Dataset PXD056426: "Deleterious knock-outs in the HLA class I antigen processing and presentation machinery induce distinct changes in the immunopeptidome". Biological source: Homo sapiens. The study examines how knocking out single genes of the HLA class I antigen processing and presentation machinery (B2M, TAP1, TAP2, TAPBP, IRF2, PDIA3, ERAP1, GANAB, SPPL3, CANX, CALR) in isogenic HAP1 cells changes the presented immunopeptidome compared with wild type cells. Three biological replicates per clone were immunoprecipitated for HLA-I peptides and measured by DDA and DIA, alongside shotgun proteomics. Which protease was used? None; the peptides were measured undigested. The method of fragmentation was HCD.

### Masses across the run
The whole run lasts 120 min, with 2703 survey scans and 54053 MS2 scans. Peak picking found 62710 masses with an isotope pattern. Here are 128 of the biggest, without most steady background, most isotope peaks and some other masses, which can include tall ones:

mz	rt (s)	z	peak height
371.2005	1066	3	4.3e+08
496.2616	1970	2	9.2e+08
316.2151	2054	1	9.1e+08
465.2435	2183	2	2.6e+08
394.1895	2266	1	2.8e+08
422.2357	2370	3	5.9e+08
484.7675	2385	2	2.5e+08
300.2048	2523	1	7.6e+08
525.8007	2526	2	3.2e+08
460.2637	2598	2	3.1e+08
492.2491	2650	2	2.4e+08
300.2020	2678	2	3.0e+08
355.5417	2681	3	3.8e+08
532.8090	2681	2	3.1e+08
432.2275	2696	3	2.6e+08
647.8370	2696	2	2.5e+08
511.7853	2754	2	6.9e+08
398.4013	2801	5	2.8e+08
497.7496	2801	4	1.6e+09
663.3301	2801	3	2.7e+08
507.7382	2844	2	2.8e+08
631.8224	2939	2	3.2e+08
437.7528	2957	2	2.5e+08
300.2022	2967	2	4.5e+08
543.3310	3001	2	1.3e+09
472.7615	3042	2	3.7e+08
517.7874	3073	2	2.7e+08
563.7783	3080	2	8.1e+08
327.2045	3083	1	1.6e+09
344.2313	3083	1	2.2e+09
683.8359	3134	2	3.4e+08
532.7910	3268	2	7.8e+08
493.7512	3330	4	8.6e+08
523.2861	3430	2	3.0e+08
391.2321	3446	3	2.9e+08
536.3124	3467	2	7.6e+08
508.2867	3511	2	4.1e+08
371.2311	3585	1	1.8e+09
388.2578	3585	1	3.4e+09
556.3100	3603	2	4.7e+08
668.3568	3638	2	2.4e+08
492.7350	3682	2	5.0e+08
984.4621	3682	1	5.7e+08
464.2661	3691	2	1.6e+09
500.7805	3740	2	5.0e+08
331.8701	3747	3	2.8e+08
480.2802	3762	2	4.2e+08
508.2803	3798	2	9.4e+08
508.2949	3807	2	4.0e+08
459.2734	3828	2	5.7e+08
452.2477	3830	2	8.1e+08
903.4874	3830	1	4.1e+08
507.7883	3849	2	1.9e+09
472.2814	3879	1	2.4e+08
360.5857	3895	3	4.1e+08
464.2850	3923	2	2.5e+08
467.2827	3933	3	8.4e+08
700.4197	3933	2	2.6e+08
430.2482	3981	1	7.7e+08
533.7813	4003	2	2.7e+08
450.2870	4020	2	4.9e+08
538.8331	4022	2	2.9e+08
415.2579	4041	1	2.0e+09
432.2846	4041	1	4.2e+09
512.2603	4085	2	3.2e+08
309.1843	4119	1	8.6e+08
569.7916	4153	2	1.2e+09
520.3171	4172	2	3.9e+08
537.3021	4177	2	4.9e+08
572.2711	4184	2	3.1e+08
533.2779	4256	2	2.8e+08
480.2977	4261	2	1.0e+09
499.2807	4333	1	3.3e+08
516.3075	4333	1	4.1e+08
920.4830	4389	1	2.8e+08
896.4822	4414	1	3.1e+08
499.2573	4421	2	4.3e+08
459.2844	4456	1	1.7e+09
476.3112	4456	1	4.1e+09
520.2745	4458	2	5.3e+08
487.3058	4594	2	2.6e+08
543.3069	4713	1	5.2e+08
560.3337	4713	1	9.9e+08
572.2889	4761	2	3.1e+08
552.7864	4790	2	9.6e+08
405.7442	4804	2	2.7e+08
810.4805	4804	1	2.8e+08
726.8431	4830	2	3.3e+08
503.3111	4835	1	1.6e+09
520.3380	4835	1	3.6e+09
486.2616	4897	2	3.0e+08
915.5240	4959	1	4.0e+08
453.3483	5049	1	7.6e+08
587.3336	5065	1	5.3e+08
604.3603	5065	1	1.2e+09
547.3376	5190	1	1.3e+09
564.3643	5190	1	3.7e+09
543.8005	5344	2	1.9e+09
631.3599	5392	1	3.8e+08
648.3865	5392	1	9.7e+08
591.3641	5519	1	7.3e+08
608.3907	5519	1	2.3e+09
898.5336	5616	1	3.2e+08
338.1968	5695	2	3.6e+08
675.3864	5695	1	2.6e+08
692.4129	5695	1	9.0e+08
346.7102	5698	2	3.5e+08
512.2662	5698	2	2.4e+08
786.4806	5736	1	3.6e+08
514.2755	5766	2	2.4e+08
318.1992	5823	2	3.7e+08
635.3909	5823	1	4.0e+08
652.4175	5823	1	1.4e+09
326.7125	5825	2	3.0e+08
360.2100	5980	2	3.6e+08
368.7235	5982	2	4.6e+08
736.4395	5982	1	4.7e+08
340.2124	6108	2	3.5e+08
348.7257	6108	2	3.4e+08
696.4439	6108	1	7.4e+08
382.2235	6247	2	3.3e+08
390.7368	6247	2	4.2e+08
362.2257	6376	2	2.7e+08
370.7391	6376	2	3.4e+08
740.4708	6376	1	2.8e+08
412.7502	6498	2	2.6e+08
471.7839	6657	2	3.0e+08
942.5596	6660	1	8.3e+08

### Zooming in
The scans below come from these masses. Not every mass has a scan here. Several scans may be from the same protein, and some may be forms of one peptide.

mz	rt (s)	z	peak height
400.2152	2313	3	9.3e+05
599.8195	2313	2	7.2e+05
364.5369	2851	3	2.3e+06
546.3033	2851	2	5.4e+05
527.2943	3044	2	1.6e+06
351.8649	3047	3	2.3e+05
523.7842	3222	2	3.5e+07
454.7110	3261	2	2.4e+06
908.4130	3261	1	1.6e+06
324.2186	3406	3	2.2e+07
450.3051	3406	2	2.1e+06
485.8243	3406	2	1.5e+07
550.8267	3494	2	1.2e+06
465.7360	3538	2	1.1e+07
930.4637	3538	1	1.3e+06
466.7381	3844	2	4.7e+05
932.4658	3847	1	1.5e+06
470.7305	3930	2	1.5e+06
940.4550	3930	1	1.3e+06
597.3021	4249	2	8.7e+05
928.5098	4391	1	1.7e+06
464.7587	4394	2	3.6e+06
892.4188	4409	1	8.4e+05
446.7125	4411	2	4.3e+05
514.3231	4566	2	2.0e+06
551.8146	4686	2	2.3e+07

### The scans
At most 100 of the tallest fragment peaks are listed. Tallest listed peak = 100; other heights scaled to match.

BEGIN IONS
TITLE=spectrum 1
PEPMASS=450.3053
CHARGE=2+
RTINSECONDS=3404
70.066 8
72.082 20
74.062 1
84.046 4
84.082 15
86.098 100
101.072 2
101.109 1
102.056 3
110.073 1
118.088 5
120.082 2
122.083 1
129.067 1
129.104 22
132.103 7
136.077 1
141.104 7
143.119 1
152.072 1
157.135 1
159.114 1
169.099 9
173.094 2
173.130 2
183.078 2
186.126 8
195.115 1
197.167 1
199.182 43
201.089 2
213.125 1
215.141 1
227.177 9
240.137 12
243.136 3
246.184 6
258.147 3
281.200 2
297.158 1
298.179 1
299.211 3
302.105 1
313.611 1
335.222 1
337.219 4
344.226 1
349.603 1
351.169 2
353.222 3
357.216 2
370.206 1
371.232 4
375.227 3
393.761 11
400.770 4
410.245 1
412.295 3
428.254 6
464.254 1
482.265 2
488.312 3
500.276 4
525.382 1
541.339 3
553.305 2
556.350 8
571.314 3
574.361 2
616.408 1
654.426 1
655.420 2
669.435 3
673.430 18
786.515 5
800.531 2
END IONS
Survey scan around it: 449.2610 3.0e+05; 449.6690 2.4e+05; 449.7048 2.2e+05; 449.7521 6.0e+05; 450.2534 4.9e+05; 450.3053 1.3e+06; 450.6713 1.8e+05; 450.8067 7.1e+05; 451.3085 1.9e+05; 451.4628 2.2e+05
Best candidate: LLGKIEKV
Est. probability: 0.98
Peak labels: 86.098 -> imm(L/I); 199.182 -> a2; 72.082 -> imm(V); 673.430 -> y6; 84.082 -> imm(K-17); 240.137 -> int. EK-18; 393.761 -> y7^2; 227.177 -> b2; 186.126 -> int. GK; 428.254 -> int. GKIE; 246.184 -> y2; 118.088 -> y1; 786.515 -> y7; 371.232 -> int. KIE; 337.219 -> y6^2; 84.046 -> imm(E-18); 488.312 -> y4; 258.147 -> int. EK; 299.211 -> int. LGK; 102.056 -> imm(E); 412.295 -> b4; 375.227 -> y3; 353.222 -> int. KIE-18; 243.136 -> int. IE; 357.216 -> y3-18; 655.420 -> y6-18; 525.382 -> b5; 101.109 -> imm(K); 215.141 -> int. IE-28; 654.426 -> b6; 616.408 -> y5

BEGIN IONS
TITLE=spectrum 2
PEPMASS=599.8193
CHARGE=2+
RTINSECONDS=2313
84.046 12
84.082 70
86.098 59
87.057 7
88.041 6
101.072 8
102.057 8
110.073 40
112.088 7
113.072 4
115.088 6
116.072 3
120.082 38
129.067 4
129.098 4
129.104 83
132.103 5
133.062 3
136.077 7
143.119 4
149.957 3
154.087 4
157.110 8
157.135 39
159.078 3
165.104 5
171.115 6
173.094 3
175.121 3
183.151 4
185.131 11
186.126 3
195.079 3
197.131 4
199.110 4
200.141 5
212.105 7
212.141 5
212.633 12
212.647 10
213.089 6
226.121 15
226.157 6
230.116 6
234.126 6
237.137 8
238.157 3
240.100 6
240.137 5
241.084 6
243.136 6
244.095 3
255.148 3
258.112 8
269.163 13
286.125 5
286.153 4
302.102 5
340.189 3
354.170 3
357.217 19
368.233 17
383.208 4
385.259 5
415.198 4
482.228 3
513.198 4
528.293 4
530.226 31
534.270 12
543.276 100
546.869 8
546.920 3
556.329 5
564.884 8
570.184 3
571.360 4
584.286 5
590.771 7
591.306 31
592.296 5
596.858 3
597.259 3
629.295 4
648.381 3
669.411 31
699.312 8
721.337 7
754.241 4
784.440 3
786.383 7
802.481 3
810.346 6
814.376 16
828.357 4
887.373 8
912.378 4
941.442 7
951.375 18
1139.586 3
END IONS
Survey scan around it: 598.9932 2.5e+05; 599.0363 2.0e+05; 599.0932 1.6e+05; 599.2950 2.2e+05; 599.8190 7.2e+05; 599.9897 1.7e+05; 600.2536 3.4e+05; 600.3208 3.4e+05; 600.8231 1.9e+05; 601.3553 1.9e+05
Best candidate: REEDVGQPRL
Est. probability: 0.99
Peak labels: 86.098 -> imm(L/I); 530.226 -> b4; 669.411 -> y6; 591.306 -> precursor-17^2; 368.233 -> y3-17; 814.376 -> b7; 534.270 -> b9^2; 84.046 -> imm(E-18); 101.072 -> imm(Q); 102.057 -> imm(E); 112.088 -> imm(R-17); 786.383 -> a7; 88.041 -> imm(D); 385.259 -> y3; 132.103 -> y1; 286.153 -> b2; 513.198 -> b4-17; 415.198 -> b3; 629.295 -> b5; 784.440 -> y7

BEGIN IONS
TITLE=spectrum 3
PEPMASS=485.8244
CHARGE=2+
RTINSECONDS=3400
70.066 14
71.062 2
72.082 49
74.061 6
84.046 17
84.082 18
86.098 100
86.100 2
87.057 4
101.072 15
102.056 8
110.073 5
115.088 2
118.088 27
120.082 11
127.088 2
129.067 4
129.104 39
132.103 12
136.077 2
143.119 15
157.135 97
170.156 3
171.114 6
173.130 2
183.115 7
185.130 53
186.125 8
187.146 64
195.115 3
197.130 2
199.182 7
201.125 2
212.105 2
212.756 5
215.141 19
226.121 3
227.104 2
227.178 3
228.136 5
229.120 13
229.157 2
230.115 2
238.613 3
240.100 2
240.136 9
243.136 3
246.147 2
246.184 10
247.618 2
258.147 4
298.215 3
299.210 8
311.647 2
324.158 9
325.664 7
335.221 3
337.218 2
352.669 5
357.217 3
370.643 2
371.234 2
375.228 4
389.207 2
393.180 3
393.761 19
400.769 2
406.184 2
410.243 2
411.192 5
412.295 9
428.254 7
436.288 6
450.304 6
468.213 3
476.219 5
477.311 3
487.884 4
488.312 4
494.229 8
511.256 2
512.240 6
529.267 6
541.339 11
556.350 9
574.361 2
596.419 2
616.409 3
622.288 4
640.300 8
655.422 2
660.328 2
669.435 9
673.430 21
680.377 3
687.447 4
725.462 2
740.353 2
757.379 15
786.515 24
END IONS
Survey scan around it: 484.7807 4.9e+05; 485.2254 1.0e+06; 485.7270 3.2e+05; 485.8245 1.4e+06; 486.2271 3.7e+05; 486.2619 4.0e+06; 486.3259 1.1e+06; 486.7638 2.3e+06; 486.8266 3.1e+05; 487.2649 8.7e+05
Against scan 1, the neutral mass is about 71.04 Da heavier. Shared peaks include that scan's y2, y3, y4, y5, y6, y6^2, y7 and y7^2. Shifted by that mass: that scan's b2 to 298.215 (b3 here), b5 to 596.419 (b6 here), b6 to 725.462 (b7 here).
Best candidate: ALLGKIEKV
Est. probability: 0.99
Peak labels: 86.098 -> imm(L/I); 157.135 -> a2; 185.130 -> b2; 72.082 -> imm(V); 118.088 -> y1; 786.515 -> y7; 673.430 -> y6; 215.141 -> int. IE-28; 393.761 -> y7^2; 84.082 -> imm(K-17); 84.046 -> imm(E-18); 143.119 -> int. LG-28; 246.184 -> y2; 412.295 -> int. LLGK; 240.136 -> int. EK-18; 299.210 -> int. LGK; 186.125 -> int. GK; 102.056 -> imm(E); 428.254 -> int. GKIE; 199.182 -> int. LL-28; 450.304 -> y8^2; 171.114 -> int. LG; 375.228 -> y3; 488.312 -> y4; 258.147 -> int. EK; 243.136 -> int. IE; 357.217 -> y3-18; 227.178 -> int. LL; 298.215 -> b3; 477.311 -> precursor-17^2; 616.409 -> y5; 371.234 -> int. KIE; 337.218 -> y6^2; 596.419 -> b6; 655.422 -> y6-18; 725.462 -> b7; 229.157 -> y2-17

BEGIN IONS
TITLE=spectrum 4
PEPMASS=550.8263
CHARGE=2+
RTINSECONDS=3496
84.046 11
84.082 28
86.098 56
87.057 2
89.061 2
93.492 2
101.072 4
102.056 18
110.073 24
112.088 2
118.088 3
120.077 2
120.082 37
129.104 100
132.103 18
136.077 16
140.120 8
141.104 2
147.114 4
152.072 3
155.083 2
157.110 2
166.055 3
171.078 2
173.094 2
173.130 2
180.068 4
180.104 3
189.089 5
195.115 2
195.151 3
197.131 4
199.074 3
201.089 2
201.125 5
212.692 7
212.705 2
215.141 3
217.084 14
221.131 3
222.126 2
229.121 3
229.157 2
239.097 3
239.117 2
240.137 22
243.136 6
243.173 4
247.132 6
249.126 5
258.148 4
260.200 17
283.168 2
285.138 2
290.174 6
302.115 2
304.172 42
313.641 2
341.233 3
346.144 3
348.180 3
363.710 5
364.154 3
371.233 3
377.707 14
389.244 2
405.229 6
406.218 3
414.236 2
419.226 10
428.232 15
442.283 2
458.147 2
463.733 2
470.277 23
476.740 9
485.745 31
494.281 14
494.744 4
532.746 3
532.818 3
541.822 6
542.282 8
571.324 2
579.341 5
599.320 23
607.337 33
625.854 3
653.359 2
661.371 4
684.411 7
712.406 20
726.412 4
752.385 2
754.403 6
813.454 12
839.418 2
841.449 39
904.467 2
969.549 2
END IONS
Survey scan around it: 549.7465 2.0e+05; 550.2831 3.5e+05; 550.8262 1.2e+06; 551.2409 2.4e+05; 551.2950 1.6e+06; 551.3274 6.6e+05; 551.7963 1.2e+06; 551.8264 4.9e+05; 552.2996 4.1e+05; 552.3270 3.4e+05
Best candidate: RLAEEIEKL
Est. probability: 0.99
Peak labels: 86.098 -> imm(L/I); 841.449 -> b7; 84.082 -> imm(K-17); 599.320 -> b5; 470.277 -> b4; 712.406 -> b6; 102.056 -> imm(E); 132.103 -> y1; 260.200 -> y2; 813.454 -> a7; 84.046 -> imm(E-18); 684.411 -> a6; 541.822 -> precursor-18^2; 243.173 -> y2-17; 341.233 -> b3; 371.233 -> y3-18; 389.244 -> y3; 112.088 -> imm(R-17); 442.283 -> a4; 969.549 -> b8; 571.324 -> a5

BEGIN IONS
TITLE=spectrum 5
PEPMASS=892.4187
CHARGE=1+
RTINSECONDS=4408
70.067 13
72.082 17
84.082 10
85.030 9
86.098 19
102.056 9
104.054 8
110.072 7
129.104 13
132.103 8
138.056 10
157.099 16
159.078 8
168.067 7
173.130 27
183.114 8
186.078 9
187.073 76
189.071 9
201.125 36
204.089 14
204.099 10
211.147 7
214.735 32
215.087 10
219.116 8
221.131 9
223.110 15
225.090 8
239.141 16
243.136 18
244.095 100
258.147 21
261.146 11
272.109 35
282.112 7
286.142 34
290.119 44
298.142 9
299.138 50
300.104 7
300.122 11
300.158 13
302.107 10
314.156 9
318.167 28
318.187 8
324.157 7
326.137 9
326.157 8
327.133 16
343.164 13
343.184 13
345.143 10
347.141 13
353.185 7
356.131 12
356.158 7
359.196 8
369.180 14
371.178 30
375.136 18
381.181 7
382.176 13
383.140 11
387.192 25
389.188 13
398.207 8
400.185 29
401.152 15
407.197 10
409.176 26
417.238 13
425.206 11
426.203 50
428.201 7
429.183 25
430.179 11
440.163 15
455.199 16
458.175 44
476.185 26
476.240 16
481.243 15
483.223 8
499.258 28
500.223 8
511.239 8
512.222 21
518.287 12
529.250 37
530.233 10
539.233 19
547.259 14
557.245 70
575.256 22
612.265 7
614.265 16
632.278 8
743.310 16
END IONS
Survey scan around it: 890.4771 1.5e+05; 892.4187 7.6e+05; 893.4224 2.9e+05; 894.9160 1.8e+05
Best candidate: GEGMTVGEL
Est. probability: 0.99
Peak labels: 244.095 -> b3; 187.073 -> b2; 557.245 -> b6-18; 290.119 -> int. GMT; 458.175 -> b5-18; 272.109 -> int. GMT-18; 286.142 -> int. VGE; 318.167 -> y3; 476.185 -> b5; 387.192 -> int. TVGE; 575.256 -> b6; 258.147 -> int. TVG; 86.098 -> imm(L/I); 375.136 -> b4; 243.136 -> y2-18; 72.082 -> imm(V); 743.310 -> b8-18; 614.265 -> b7-18; 547.259 -> a6; 389.188 -> int. GMTV; 417.238 -> y4; 300.158 -> y3-18; 347.141 -> a4; 518.287 -> y5; 261.146 -> y2; 102.056 -> imm(E); 104.054 -> imm(M); 159.078 -> a2; 132.103 -> y1; 632.278 -> b7

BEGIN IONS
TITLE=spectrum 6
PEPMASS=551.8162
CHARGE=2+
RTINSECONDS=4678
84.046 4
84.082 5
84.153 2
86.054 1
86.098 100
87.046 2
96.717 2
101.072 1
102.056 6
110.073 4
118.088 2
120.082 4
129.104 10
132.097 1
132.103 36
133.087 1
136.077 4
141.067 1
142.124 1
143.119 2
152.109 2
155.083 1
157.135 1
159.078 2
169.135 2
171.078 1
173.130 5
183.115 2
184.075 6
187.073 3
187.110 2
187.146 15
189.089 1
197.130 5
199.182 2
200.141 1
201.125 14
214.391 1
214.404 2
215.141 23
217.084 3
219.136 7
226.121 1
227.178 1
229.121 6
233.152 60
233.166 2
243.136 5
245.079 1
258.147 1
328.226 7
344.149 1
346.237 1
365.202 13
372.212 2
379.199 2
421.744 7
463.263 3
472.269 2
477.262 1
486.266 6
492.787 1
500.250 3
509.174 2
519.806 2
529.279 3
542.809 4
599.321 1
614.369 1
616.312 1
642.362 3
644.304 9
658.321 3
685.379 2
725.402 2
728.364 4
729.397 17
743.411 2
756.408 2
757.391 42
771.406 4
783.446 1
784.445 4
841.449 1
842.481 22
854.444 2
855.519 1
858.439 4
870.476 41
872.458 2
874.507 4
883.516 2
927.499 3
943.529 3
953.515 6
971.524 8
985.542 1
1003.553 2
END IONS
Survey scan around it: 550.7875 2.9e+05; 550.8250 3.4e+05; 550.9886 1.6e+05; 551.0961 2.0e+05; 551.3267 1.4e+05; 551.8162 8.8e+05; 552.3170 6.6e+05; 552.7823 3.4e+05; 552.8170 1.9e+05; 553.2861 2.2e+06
Best candidate: VEDRSGILTL
Est. probability: 0.99
Peak labels: 86.098 -> imm(L/I); 233.152 -> y2; 757.391 -> b7; 870.476 -> b8; 132.103 -> y1; 215.141 -> y2-18; 842.481 -> a8; 729.397 -> a7; 201.125 -> a2; 644.304 -> b6; 971.524 -> b9; 328.226 -> y3-18; 229.121 -> b2; 102.056 -> imm(E); 953.515 -> b9-18; 486.266 -> b9^2; 874.507 -> y8; 542.809 -> precursor-18^2; 84.046 -> imm(E-18); 943.529 -> a9; 500.250 -> b4; 217.084 -> int. ED-28; 199.182 -> int. IL-28; 1003.553 -> y9; 379.199 -> b7^2; 245.079 -> int. ED; 258.147 -> int. SGI; 346.237 -> y3; 985.542 -> y9-18; 477.262 -> b9-18^2; 344.149 -> b3; 227.178 -> int. IL; 616.312 -> a6

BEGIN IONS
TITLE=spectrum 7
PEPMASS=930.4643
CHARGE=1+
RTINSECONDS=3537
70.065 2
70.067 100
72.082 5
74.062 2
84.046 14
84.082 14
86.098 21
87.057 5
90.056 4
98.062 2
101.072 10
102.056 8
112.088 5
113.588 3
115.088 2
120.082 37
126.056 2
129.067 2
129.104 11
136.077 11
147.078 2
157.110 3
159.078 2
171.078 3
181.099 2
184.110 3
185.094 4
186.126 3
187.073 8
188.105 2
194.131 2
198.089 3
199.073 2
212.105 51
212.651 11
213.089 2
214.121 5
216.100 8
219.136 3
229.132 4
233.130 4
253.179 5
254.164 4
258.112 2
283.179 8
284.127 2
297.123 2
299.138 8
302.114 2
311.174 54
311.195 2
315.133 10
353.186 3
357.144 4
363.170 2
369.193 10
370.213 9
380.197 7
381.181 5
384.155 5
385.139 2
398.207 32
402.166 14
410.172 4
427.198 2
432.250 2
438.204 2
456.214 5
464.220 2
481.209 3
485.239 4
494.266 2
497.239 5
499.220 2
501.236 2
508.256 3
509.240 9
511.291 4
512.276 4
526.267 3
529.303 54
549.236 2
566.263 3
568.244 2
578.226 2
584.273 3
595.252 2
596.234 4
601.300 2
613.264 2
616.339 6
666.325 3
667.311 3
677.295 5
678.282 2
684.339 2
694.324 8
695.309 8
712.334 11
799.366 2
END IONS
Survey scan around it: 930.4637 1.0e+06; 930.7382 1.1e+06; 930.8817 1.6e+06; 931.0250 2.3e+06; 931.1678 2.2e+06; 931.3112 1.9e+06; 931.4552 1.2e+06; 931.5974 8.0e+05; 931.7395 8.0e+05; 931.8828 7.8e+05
Best candidate: GEQSPNVSL
Est. probability: 0.99
Peak labels: 311.174 -> int. PNV; 529.303 -> y5; 398.207 -> int. SPNV; 86.098 -> imm(L/I); 402.166 -> b4; 84.046 -> imm(E-18); 712.334 -> b7; 101.072 -> imm(Q); 315.133 -> b3; 102.056 -> imm(E); 695.309 -> b7-17; 299.138 -> int. SPN; 187.073 -> b2; 694.324 -> b7-18; 616.339 -> y6; 72.082 -> imm(V); 87.057 -> imm(N); 384.155 -> b4-18; 512.276 -> y5-17; 511.291 -> y5-18; 596.234 -> b6-17; 481.209 -> b5-18; 219.136 -> y2; 684.339 -> a7; 613.264 -> b6; 427.198 -> int. QSPN; 595.252 -> b6-18; 499.220 -> b5; 799.366 -> b8; 159.078 -> a2; 432.250 -> y4; 385.139 -> b4-17; 70.065 -> imm(P)

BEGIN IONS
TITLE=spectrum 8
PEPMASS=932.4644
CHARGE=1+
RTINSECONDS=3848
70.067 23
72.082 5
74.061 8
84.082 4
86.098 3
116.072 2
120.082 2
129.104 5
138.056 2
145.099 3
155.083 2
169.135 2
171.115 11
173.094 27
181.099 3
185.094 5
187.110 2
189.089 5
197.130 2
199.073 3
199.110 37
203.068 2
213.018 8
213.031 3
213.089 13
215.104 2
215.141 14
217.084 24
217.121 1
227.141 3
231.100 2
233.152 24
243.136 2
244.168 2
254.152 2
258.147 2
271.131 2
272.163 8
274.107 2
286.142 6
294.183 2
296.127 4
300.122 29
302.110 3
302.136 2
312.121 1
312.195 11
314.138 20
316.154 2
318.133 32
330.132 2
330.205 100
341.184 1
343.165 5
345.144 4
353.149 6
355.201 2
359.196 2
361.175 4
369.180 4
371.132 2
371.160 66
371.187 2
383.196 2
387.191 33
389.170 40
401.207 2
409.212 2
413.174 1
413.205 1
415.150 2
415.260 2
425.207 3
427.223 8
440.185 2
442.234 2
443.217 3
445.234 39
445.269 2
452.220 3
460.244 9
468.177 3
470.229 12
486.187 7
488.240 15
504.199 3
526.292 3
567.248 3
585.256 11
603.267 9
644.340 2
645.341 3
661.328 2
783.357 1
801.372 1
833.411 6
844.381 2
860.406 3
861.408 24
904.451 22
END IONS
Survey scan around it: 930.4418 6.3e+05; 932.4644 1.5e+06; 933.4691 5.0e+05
Best candidate: SETAVDPTL
Est. probability: 0.99
Peak labels: 330.205 -> y3; 371.160 -> b4-18; 389.170 -> b4; 445.234 -> y4; 199.110 -> int. PT; 387.191 -> int. TAVD; 318.133 -> b3; 173.094 -> int. TA; 217.084 -> b2; 233.152 -> y2; 70.067 -> imm(P); 314.138 -> int. DPT; 488.240 -> b5; 215.141 -> y2-18; 213.089 -> int. DP; 470.229 -> b5-18; 585.256 -> b6-18; 312.195 -> y3-18; 171.115 -> int. AV; 460.244 -> a5; 603.267 -> b6; 272.163 -> int. TAV; 74.061 -> imm(T); 427.223 -> y4-18; 286.142 -> int. AVD; 185.094 -> int. DP-28; 189.089 -> a2; 72.082 -> imm(V); 296.127 -> int. DPT-18; 361.175 -> a4; 145.099 -> int. TA-28; 86.098 -> imm(L/I); 181.099 -> int. PT-18; 526.292 -> y5-18; 155.083 -> int. TA-18; 254.152 -> int. TAV-18; 231.100 -> int. ET; 383.196 -> int. AVDP; 302.136 -> int. ETA; 187.110 -> int. VD-28; 401.207 -> int. ETAV; 215.104 -> int. VD; 783.357 -> b8-18; 801.372 -> b8; 413.205 -> int. VDPT

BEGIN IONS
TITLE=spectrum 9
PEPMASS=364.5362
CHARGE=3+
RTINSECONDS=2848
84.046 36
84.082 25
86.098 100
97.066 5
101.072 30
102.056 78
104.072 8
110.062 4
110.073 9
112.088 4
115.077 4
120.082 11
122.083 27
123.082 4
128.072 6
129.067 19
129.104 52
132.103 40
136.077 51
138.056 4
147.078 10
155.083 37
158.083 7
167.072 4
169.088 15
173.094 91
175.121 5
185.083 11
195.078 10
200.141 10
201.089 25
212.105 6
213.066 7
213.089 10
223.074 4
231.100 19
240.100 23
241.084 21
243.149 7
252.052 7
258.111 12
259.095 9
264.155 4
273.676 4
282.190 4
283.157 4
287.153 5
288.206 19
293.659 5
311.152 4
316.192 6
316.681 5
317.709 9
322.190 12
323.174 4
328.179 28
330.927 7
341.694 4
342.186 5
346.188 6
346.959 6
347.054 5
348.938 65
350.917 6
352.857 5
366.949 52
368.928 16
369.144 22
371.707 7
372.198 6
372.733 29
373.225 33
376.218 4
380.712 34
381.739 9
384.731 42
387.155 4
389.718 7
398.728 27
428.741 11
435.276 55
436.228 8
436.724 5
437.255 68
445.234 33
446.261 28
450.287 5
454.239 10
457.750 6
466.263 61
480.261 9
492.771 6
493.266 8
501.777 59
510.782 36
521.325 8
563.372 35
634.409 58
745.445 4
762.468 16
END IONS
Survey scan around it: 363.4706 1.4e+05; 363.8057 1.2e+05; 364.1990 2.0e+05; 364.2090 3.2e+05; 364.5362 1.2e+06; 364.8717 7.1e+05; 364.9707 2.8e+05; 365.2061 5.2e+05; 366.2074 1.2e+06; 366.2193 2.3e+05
Best candidate: AEEQAKFRL
Est. probability: 0.99
Peak labels: 86.098 -> imm(L/I); 173.094 -> a2; 102.056 -> imm(E); 437.255 -> y7-18^2; 501.777 -> y8-18^2; 634.409 -> y5; 435.276 -> y3; 132.103 -> y1; 84.046 -> imm(E-18); 510.782 -> y8^2; 563.372 -> y4; 373.225 -> y6-17^2; 101.072 -> imm(Q); 446.261 -> y7^2; 201.089 -> b2; 84.082 -> imm(K-17); 369.144 -> int. EEQ-18; 288.206 -> y2; 762.468 -> y6; 120.082 -> imm(F); 381.739 -> y6^2; 317.709 -> y5^2; 282.190 -> y4^2; 745.445 -> y6-17; 273.676 -> y4-17^2; 387.155 -> int. EEQ; 112.088 -> imm(R-17)

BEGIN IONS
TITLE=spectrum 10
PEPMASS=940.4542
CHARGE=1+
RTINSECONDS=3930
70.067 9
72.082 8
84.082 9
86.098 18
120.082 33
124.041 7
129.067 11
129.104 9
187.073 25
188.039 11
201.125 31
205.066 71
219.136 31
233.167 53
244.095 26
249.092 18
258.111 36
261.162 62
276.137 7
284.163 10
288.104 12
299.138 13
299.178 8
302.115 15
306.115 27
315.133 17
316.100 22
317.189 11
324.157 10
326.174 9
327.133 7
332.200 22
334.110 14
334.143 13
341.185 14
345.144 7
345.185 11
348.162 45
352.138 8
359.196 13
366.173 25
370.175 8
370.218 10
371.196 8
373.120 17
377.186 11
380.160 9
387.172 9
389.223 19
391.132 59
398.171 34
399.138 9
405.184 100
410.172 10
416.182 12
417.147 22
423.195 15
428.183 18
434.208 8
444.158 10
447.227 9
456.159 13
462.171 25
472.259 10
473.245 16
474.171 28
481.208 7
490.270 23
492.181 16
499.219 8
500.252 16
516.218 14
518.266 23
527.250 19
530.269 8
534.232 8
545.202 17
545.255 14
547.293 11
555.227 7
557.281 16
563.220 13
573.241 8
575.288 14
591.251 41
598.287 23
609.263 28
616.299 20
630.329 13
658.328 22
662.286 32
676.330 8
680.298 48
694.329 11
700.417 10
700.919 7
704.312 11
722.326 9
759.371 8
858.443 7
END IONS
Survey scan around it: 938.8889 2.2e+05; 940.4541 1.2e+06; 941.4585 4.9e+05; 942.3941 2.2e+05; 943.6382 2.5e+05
Best candidate: FLAGEGM[Oxidation]TV
Est. probability: 0.99
Peak labels: 405.184 -> y4-18; 261.162 -> b2; 391.132 -> int. GEGM[Oxidation]; 233.167 -> a2; 680.298 -> y7; 348.162 -> y3-18; 591.251 -> y6-18; 258.111 -> int. AGE; 120.082 -> imm(F); 662.286 -> y7-18; 219.136 -> y2; 201.125 -> y2-18; 609.263 -> y6; 306.115 -> int. GM[Oxidation]T; 244.095 -> int. GEG; 366.173 -> y3; 518.266 -> b5; 490.270 -> a5; 332.200 -> b3; 316.100 -> int. EGM[Oxidation]-18; 658.328 -> b7-64; 616.299 -> y7-64; 389.223 -> b4; 86.098 -> imm(L/I); 315.133 -> int. AGEG; 500.252 -> b5-18; 557.281 -> b6-18; 423.195 -> y4; 575.288 -> b6; 334.110 -> int. EGM[Oxidation]; 545.255 -> y6-64; 359.196 -> y4-64; 288.104 -> int. GM[Oxidation]T-18; 704.312 -> b7-18; 547.293 -> a6; 694.329 -> a7; 722.326 -> b7; 534.232 -> y5-18; 759.371 -> b8-64; 371.196 -> int. LAGE; 72.082 -> imm(V)

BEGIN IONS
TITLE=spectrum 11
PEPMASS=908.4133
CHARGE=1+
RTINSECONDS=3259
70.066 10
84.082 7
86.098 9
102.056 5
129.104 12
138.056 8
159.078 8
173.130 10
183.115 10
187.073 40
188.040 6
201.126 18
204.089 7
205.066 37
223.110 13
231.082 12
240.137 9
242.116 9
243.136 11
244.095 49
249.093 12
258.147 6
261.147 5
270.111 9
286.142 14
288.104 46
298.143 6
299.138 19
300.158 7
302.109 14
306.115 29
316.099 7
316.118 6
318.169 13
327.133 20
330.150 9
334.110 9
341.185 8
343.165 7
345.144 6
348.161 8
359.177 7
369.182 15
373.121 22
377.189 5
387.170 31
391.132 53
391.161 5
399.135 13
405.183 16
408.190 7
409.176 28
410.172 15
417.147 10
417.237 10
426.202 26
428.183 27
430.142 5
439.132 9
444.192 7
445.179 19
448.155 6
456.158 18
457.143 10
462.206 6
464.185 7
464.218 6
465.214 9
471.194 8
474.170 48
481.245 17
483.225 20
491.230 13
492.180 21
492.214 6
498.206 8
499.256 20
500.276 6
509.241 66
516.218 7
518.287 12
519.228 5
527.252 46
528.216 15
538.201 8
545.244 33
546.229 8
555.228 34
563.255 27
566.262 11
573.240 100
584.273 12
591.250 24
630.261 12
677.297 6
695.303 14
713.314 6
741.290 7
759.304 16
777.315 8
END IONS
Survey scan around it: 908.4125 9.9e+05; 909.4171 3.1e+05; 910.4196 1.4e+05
Against scan 5, this peptide measures about 15.99 Da heavier. Shared peaks include scan 5's b2, b3, y2, y3, y4 and y5. Moved by the same mass: scan 5's b4 to 391.132, b5 to 492.180, b6 to 591.250.
Best candidate: GEGM[Oxidation]TVGEL
Est. probability: 0.99
Peak labels: 573.240 -> b6-18; 391.132 -> b4; 244.095 -> b3; 474.170 -> b5-18; 288.104 -> int. GM[Oxidation]T-18; 527.252 -> b6-64; 187.073 -> b2; 306.115 -> int. GM[Oxidation]T; 563.255 -> a6; 428.183 -> b5-64; 591.250 -> b6; 373.121 -> b4-18; 492.180 -> b5; 327.133 -> b4-64; 759.304 -> b8-18; 405.183 -> int. GM[Oxidation]TV; 286.142 -> int. VGE; 318.169 -> y3; 630.261 -> b7-18; 518.287 -> y5; 584.273 -> b7-64; 243.136 -> y2-18; 417.237 -> y4; 240.137 -> int. TVG-18; 334.110 -> int. EGM[Oxidation]; 330.150 -> int. M[Oxidation]TV-18; 86.098 -> imm(L/I); 348.161 -> int. M[Oxidation]TV; 159.078 -> a2; 777.315 -> b8; 464.185 -> a5; 300.158 -> y3-18; 316.099 -> int. EGM[Oxidation]-18; 713.314 -> b8-64; 258.147 -> int. TVG; 500.276 -> y5-18; 261.147 -> y2; 102.056 -> imm(E)

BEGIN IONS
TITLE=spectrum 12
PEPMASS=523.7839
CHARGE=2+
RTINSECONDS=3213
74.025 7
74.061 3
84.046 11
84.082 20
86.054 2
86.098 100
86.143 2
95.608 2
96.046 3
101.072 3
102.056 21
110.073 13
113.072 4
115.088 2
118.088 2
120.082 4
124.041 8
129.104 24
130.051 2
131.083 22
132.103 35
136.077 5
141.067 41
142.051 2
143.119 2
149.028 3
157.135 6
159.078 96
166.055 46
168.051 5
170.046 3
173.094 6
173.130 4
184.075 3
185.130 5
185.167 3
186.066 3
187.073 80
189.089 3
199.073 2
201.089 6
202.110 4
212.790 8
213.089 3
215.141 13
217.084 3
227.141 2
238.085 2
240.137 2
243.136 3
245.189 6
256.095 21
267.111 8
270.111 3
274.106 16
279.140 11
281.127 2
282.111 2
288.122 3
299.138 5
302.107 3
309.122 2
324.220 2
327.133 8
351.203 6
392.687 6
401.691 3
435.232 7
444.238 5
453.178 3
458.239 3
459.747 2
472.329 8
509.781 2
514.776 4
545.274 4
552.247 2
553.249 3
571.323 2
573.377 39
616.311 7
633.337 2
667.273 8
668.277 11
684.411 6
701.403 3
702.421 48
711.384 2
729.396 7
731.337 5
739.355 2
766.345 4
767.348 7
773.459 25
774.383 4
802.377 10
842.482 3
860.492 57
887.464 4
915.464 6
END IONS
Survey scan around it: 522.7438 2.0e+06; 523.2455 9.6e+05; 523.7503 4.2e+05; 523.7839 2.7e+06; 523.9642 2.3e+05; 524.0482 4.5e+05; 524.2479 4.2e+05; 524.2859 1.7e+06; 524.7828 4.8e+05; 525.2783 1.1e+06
Best candidate: GESAETRALL
Est. probability: 0.99
Peak labels: 86.098 -> imm(L/I); 159.078 -> a2; 187.073 -> b2; 860.492 -> y8; 702.421 -> y6; 573.377 -> y5; 132.103 -> y1; 773.459 -> y7; 102.056 -> imm(E); 256.095 -> b3-18; 274.106 -> b3; 84.046 -> imm(E-18); 802.377 -> b8; 327.133 -> b4-18; 472.329 -> y4; 157.135 -> int. AL-28; 201.089 -> int. AE; 245.189 -> y2; 684.411 -> y6-18; 915.464 -> b9; 173.094 -> int. AE-28; 392.687 -> b8-18^2; 185.130 -> int. AL; 731.337 -> b7; 774.383 -> a8; 887.464 -> a9; 514.776 -> precursor-18^2; 288.122 -> int. ESA; 270.111 -> int. ESA-18; 217.084 -> int. ES; 74.061 -> imm(T); 189.089 -> int. ES-28; 401.691 -> b8^2; 842.482 -> y8-18; 458.239 -> b9^2; 199.073 -> int. ES-18
Likely also present: HEADVDVLM[Oxidation] (2+), giving 166.055 -> y1; 267.111 -> b2; 279.140 -> y2; 453.178 -> b4; 552.247 -> b5; 667.273 -> b6; 766.345 -> b7

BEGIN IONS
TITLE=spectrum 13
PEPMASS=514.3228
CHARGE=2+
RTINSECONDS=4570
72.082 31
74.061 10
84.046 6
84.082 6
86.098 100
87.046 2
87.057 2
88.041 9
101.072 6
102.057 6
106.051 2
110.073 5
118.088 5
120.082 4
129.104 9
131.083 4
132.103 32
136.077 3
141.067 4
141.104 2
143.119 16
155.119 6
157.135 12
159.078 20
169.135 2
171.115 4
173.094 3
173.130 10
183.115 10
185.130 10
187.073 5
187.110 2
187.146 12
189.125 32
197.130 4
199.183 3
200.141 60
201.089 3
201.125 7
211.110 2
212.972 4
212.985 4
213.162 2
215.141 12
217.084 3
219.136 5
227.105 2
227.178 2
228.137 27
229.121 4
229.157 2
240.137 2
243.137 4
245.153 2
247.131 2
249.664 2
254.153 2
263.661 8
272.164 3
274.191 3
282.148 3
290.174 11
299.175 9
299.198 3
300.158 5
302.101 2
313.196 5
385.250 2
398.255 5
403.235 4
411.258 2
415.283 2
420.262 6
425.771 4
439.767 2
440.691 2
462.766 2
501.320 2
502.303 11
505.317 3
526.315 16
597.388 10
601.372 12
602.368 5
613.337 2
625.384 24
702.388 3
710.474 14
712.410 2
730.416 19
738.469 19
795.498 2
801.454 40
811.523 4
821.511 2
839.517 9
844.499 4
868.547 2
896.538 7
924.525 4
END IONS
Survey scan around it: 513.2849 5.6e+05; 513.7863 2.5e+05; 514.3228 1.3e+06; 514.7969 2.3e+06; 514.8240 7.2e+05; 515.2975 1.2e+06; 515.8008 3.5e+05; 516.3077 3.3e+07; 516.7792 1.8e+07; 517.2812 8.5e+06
Best candidate: RLQQVLTGL
Est. probability: 0.99
Peak labels: 86.098 -> imm(L/I); 189.125 -> y2; 132.103 -> y1; 72.082 -> imm(V); 625.384 -> b5; 738.469 -> b6; 526.315 -> b4; 710.474 -> a6; 290.174 -> y3; 74.061 -> imm(T); 597.388 -> a5; 839.517 -> b7; 263.661 -> b4^2; 896.538 -> b8; 420.262 -> b7^2; 101.072 -> imm(Q); 84.046 -> imm(Q-17); 313.196 -> b5^2; 398.255 -> b3; 811.523 -> a7; 171.115 -> y2-18; 505.317 -> precursor-18^2; 272.164 -> y3-18; 385.250 -> y4-18; 411.258 -> b7-18^2; 821.511 -> b7-18; 439.767 -> b8-18^2; 868.547 -> a8
Likely also present: NLAEVVERV (2+), giving 118.088 -> y1; 228.137 -> b2; 274.191 -> y2; 299.175 -> b3; 403.235 -> y3; 502.303 -> y4; 601.372 -> y5; 730.416 -> y6; 801.454 -> y7

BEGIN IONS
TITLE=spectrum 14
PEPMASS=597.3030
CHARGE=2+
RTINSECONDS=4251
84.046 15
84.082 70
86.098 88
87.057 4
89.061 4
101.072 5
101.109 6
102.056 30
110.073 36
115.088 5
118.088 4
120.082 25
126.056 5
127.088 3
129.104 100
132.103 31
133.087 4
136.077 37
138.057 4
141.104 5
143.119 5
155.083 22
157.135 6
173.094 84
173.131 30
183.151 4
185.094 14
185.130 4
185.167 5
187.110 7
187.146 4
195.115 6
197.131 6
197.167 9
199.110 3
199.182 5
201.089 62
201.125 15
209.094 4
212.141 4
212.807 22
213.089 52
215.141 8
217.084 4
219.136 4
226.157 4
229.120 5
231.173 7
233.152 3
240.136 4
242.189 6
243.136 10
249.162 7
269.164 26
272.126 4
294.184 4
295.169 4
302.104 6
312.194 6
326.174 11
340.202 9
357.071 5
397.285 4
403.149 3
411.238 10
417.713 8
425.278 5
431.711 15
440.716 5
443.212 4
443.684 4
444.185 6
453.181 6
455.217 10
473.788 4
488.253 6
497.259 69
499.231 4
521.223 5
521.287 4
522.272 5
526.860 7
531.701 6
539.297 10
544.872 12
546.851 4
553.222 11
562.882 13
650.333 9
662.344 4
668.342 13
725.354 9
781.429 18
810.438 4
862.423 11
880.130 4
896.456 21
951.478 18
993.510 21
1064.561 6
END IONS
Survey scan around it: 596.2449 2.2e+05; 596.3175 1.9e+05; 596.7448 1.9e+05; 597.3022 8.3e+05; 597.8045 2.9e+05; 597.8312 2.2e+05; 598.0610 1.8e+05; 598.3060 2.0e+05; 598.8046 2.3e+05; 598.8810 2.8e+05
Best candidate: AEPDLEQAAHL
Est. probability: 0.99
Peak labels: 86.098 -> imm(L/I); 173.094 -> a2; 497.259 -> y9^2; 201.089 -> b2; 110.073 -> imm(H); 132.103 -> y1; 102.056 -> imm(E); 269.164 -> y2; 896.456 -> y8; 993.510 -> y9; 781.429 -> y7; 84.046 -> imm(E-18); 668.342 -> y6; 326.174 -> int. PDL; 539.297 -> y5; 455.217 -> int. EPDL; 411.238 -> y4; 340.202 -> y3; 650.333 -> y6-18; 488.253 -> y9-18^2; 522.272 -> y5-17; 101.072 -> imm(Q)

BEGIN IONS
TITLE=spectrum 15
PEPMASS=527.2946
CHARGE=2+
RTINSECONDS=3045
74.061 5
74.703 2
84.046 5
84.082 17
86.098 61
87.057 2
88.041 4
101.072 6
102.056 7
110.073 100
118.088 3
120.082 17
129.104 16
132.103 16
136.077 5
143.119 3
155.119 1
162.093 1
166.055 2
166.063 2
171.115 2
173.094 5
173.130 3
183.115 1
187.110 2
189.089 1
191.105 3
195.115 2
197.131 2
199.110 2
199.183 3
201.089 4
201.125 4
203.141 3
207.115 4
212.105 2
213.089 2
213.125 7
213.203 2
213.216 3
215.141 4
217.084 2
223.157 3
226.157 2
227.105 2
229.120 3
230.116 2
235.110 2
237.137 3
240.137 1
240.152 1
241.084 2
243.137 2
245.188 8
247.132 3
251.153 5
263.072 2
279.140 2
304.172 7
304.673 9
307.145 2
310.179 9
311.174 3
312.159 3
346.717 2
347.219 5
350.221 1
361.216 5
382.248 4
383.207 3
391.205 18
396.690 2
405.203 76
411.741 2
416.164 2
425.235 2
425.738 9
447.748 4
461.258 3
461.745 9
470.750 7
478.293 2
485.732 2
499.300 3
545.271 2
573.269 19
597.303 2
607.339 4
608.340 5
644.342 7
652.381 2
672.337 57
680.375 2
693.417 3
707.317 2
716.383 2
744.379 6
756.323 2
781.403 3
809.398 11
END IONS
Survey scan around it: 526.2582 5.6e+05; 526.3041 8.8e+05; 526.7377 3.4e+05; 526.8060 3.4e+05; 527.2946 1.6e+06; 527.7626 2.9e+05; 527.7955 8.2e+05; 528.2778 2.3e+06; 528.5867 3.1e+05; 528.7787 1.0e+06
Best candidate: RESAEVHLI
Est. probability: 0.95
Peak labels: 110.073 -> imm(H); 405.203 -> b7^2; 86.098 -> imm(L/I); 672.337 -> b6; 573.269 -> b5; 132.103 -> y1; 809.398 -> b7; 461.745 -> b8^2; 245.188 -> y2; 102.056 -> imm(E); 644.342 -> a6; 84.046 -> imm(E-18); 173.094 -> int. AE-28; 251.153 -> int. HL; 201.125 -> int. EV-28; 382.248 -> y3; 201.089 -> int. AE; 237.137 -> int. VH; 781.403 -> a7; 223.157 -> int. HL-28; 229.120 -> int. EV; 396.690 -> b7-17^2; 545.271 -> a5; 217.084 -> int. ES; 189.089 -> int. ES-28; 350.221 -> int. VHL

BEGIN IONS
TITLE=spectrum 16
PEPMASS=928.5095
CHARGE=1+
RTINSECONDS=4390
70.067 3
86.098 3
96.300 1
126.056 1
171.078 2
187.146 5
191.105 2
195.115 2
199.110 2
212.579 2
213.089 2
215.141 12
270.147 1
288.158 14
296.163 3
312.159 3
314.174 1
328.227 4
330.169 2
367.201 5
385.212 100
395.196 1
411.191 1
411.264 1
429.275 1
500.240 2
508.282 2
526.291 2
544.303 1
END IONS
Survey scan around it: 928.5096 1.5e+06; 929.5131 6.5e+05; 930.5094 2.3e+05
Best candidate: TLLTDPPTA
Est. probability: 0.99
Peak labels: 385.212 -> y4; 288.158 -> y3; 215.141 -> b2; 187.146 -> a2; 367.201 -> y4-18; 328.227 -> b3; 312.159 -> int. LTD-18; 296.163 -> int. PPT; 86.098 -> imm(L/I); 70.067 -> imm(P); 330.169 -> int. LTD; 500.240 -> y5; 199.110 -> int. PT; 191.105 -> y2; 195.115 -> int. PP; 213.089 -> int. DP; 526.291 -> b5-18; 411.191 -> int. TDPP; 544.303 -> b5; 411.264 -> b4-18; 270.147 -> y3-18; 429.275 -> b4

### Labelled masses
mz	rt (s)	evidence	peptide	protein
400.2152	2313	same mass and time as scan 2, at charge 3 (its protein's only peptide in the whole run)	REEDVGQPRL	MVD (rests on one peptide)
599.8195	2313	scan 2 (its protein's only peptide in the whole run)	REEDVGQPRL	MVD (rests on one peptide)
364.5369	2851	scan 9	AEEQAKFRL	SIN3A
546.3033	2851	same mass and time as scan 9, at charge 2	AEEQAKFRL	SIN3A
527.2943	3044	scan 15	RESAEVHLI	CCDC92
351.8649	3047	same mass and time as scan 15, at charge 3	RESAEVHLI	CCDC92
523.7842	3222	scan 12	GESAETRALL	TBCD
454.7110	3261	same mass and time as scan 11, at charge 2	GEGM[Oxidation]TVGEL	MOAP1
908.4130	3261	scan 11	GEGM[Oxidation]TVGEL	MOAP1
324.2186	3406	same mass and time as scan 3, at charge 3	ALLGKIEKV	GALNT2
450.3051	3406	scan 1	LLGKIEKV	GALNT2
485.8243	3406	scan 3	ALLGKIEKV	GALNT2
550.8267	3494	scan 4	RLAEEIEKL	PPFIA2
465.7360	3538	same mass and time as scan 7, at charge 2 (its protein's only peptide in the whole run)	GEQSPNVSL	DCAF6 (rests on one peptide)
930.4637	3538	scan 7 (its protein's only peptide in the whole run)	GEQSPNVSL	DCAF6 (rests on one peptide)
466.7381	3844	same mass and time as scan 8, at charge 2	SETAVDPTL	VPS13A
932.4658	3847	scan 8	SETAVDPTL	VPS13A
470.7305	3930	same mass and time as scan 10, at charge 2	FLAGEGM[Oxidation]TV	MOAP1
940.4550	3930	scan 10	FLAGEGM[Oxidation]TV	MOAP1
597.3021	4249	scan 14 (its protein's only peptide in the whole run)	AEPDLEQAAHL	TACO1 (rests on one peptide)
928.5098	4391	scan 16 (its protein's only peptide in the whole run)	TLLTDPPTA	VPS11 (rests on one peptide)
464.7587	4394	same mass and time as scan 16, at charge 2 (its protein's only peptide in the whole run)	TLLTDPPTA	VPS11 (rests on one peptide)
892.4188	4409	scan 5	GEGMTVGEL	MOAP1
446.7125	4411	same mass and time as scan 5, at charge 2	GEGMTVGEL	MOAP1
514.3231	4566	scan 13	RLQQVLTGL	TBCD
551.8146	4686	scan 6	VEDRSGILTL	SBNO1

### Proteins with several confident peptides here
- Scans 1 and 3: 2 peptides of Polypeptide N-acetylgalactosaminyltransferase 2 (GALNT2, Q10471). These scans cover residues 185-193 of its 571 residues.
- Scans 5, 10 and 11: 2 peptides of Modulator of apoptosis 1 (MOAP1, Q96BY2). These scans cover residues 109-120 of its 351 residues.
- Scans 12 and 13: 2 peptides of Tubulin-specific chaperone D (TBCD, Q9BTW9). These scans cover residues 31-40 and 790-798 of its 1192 residues.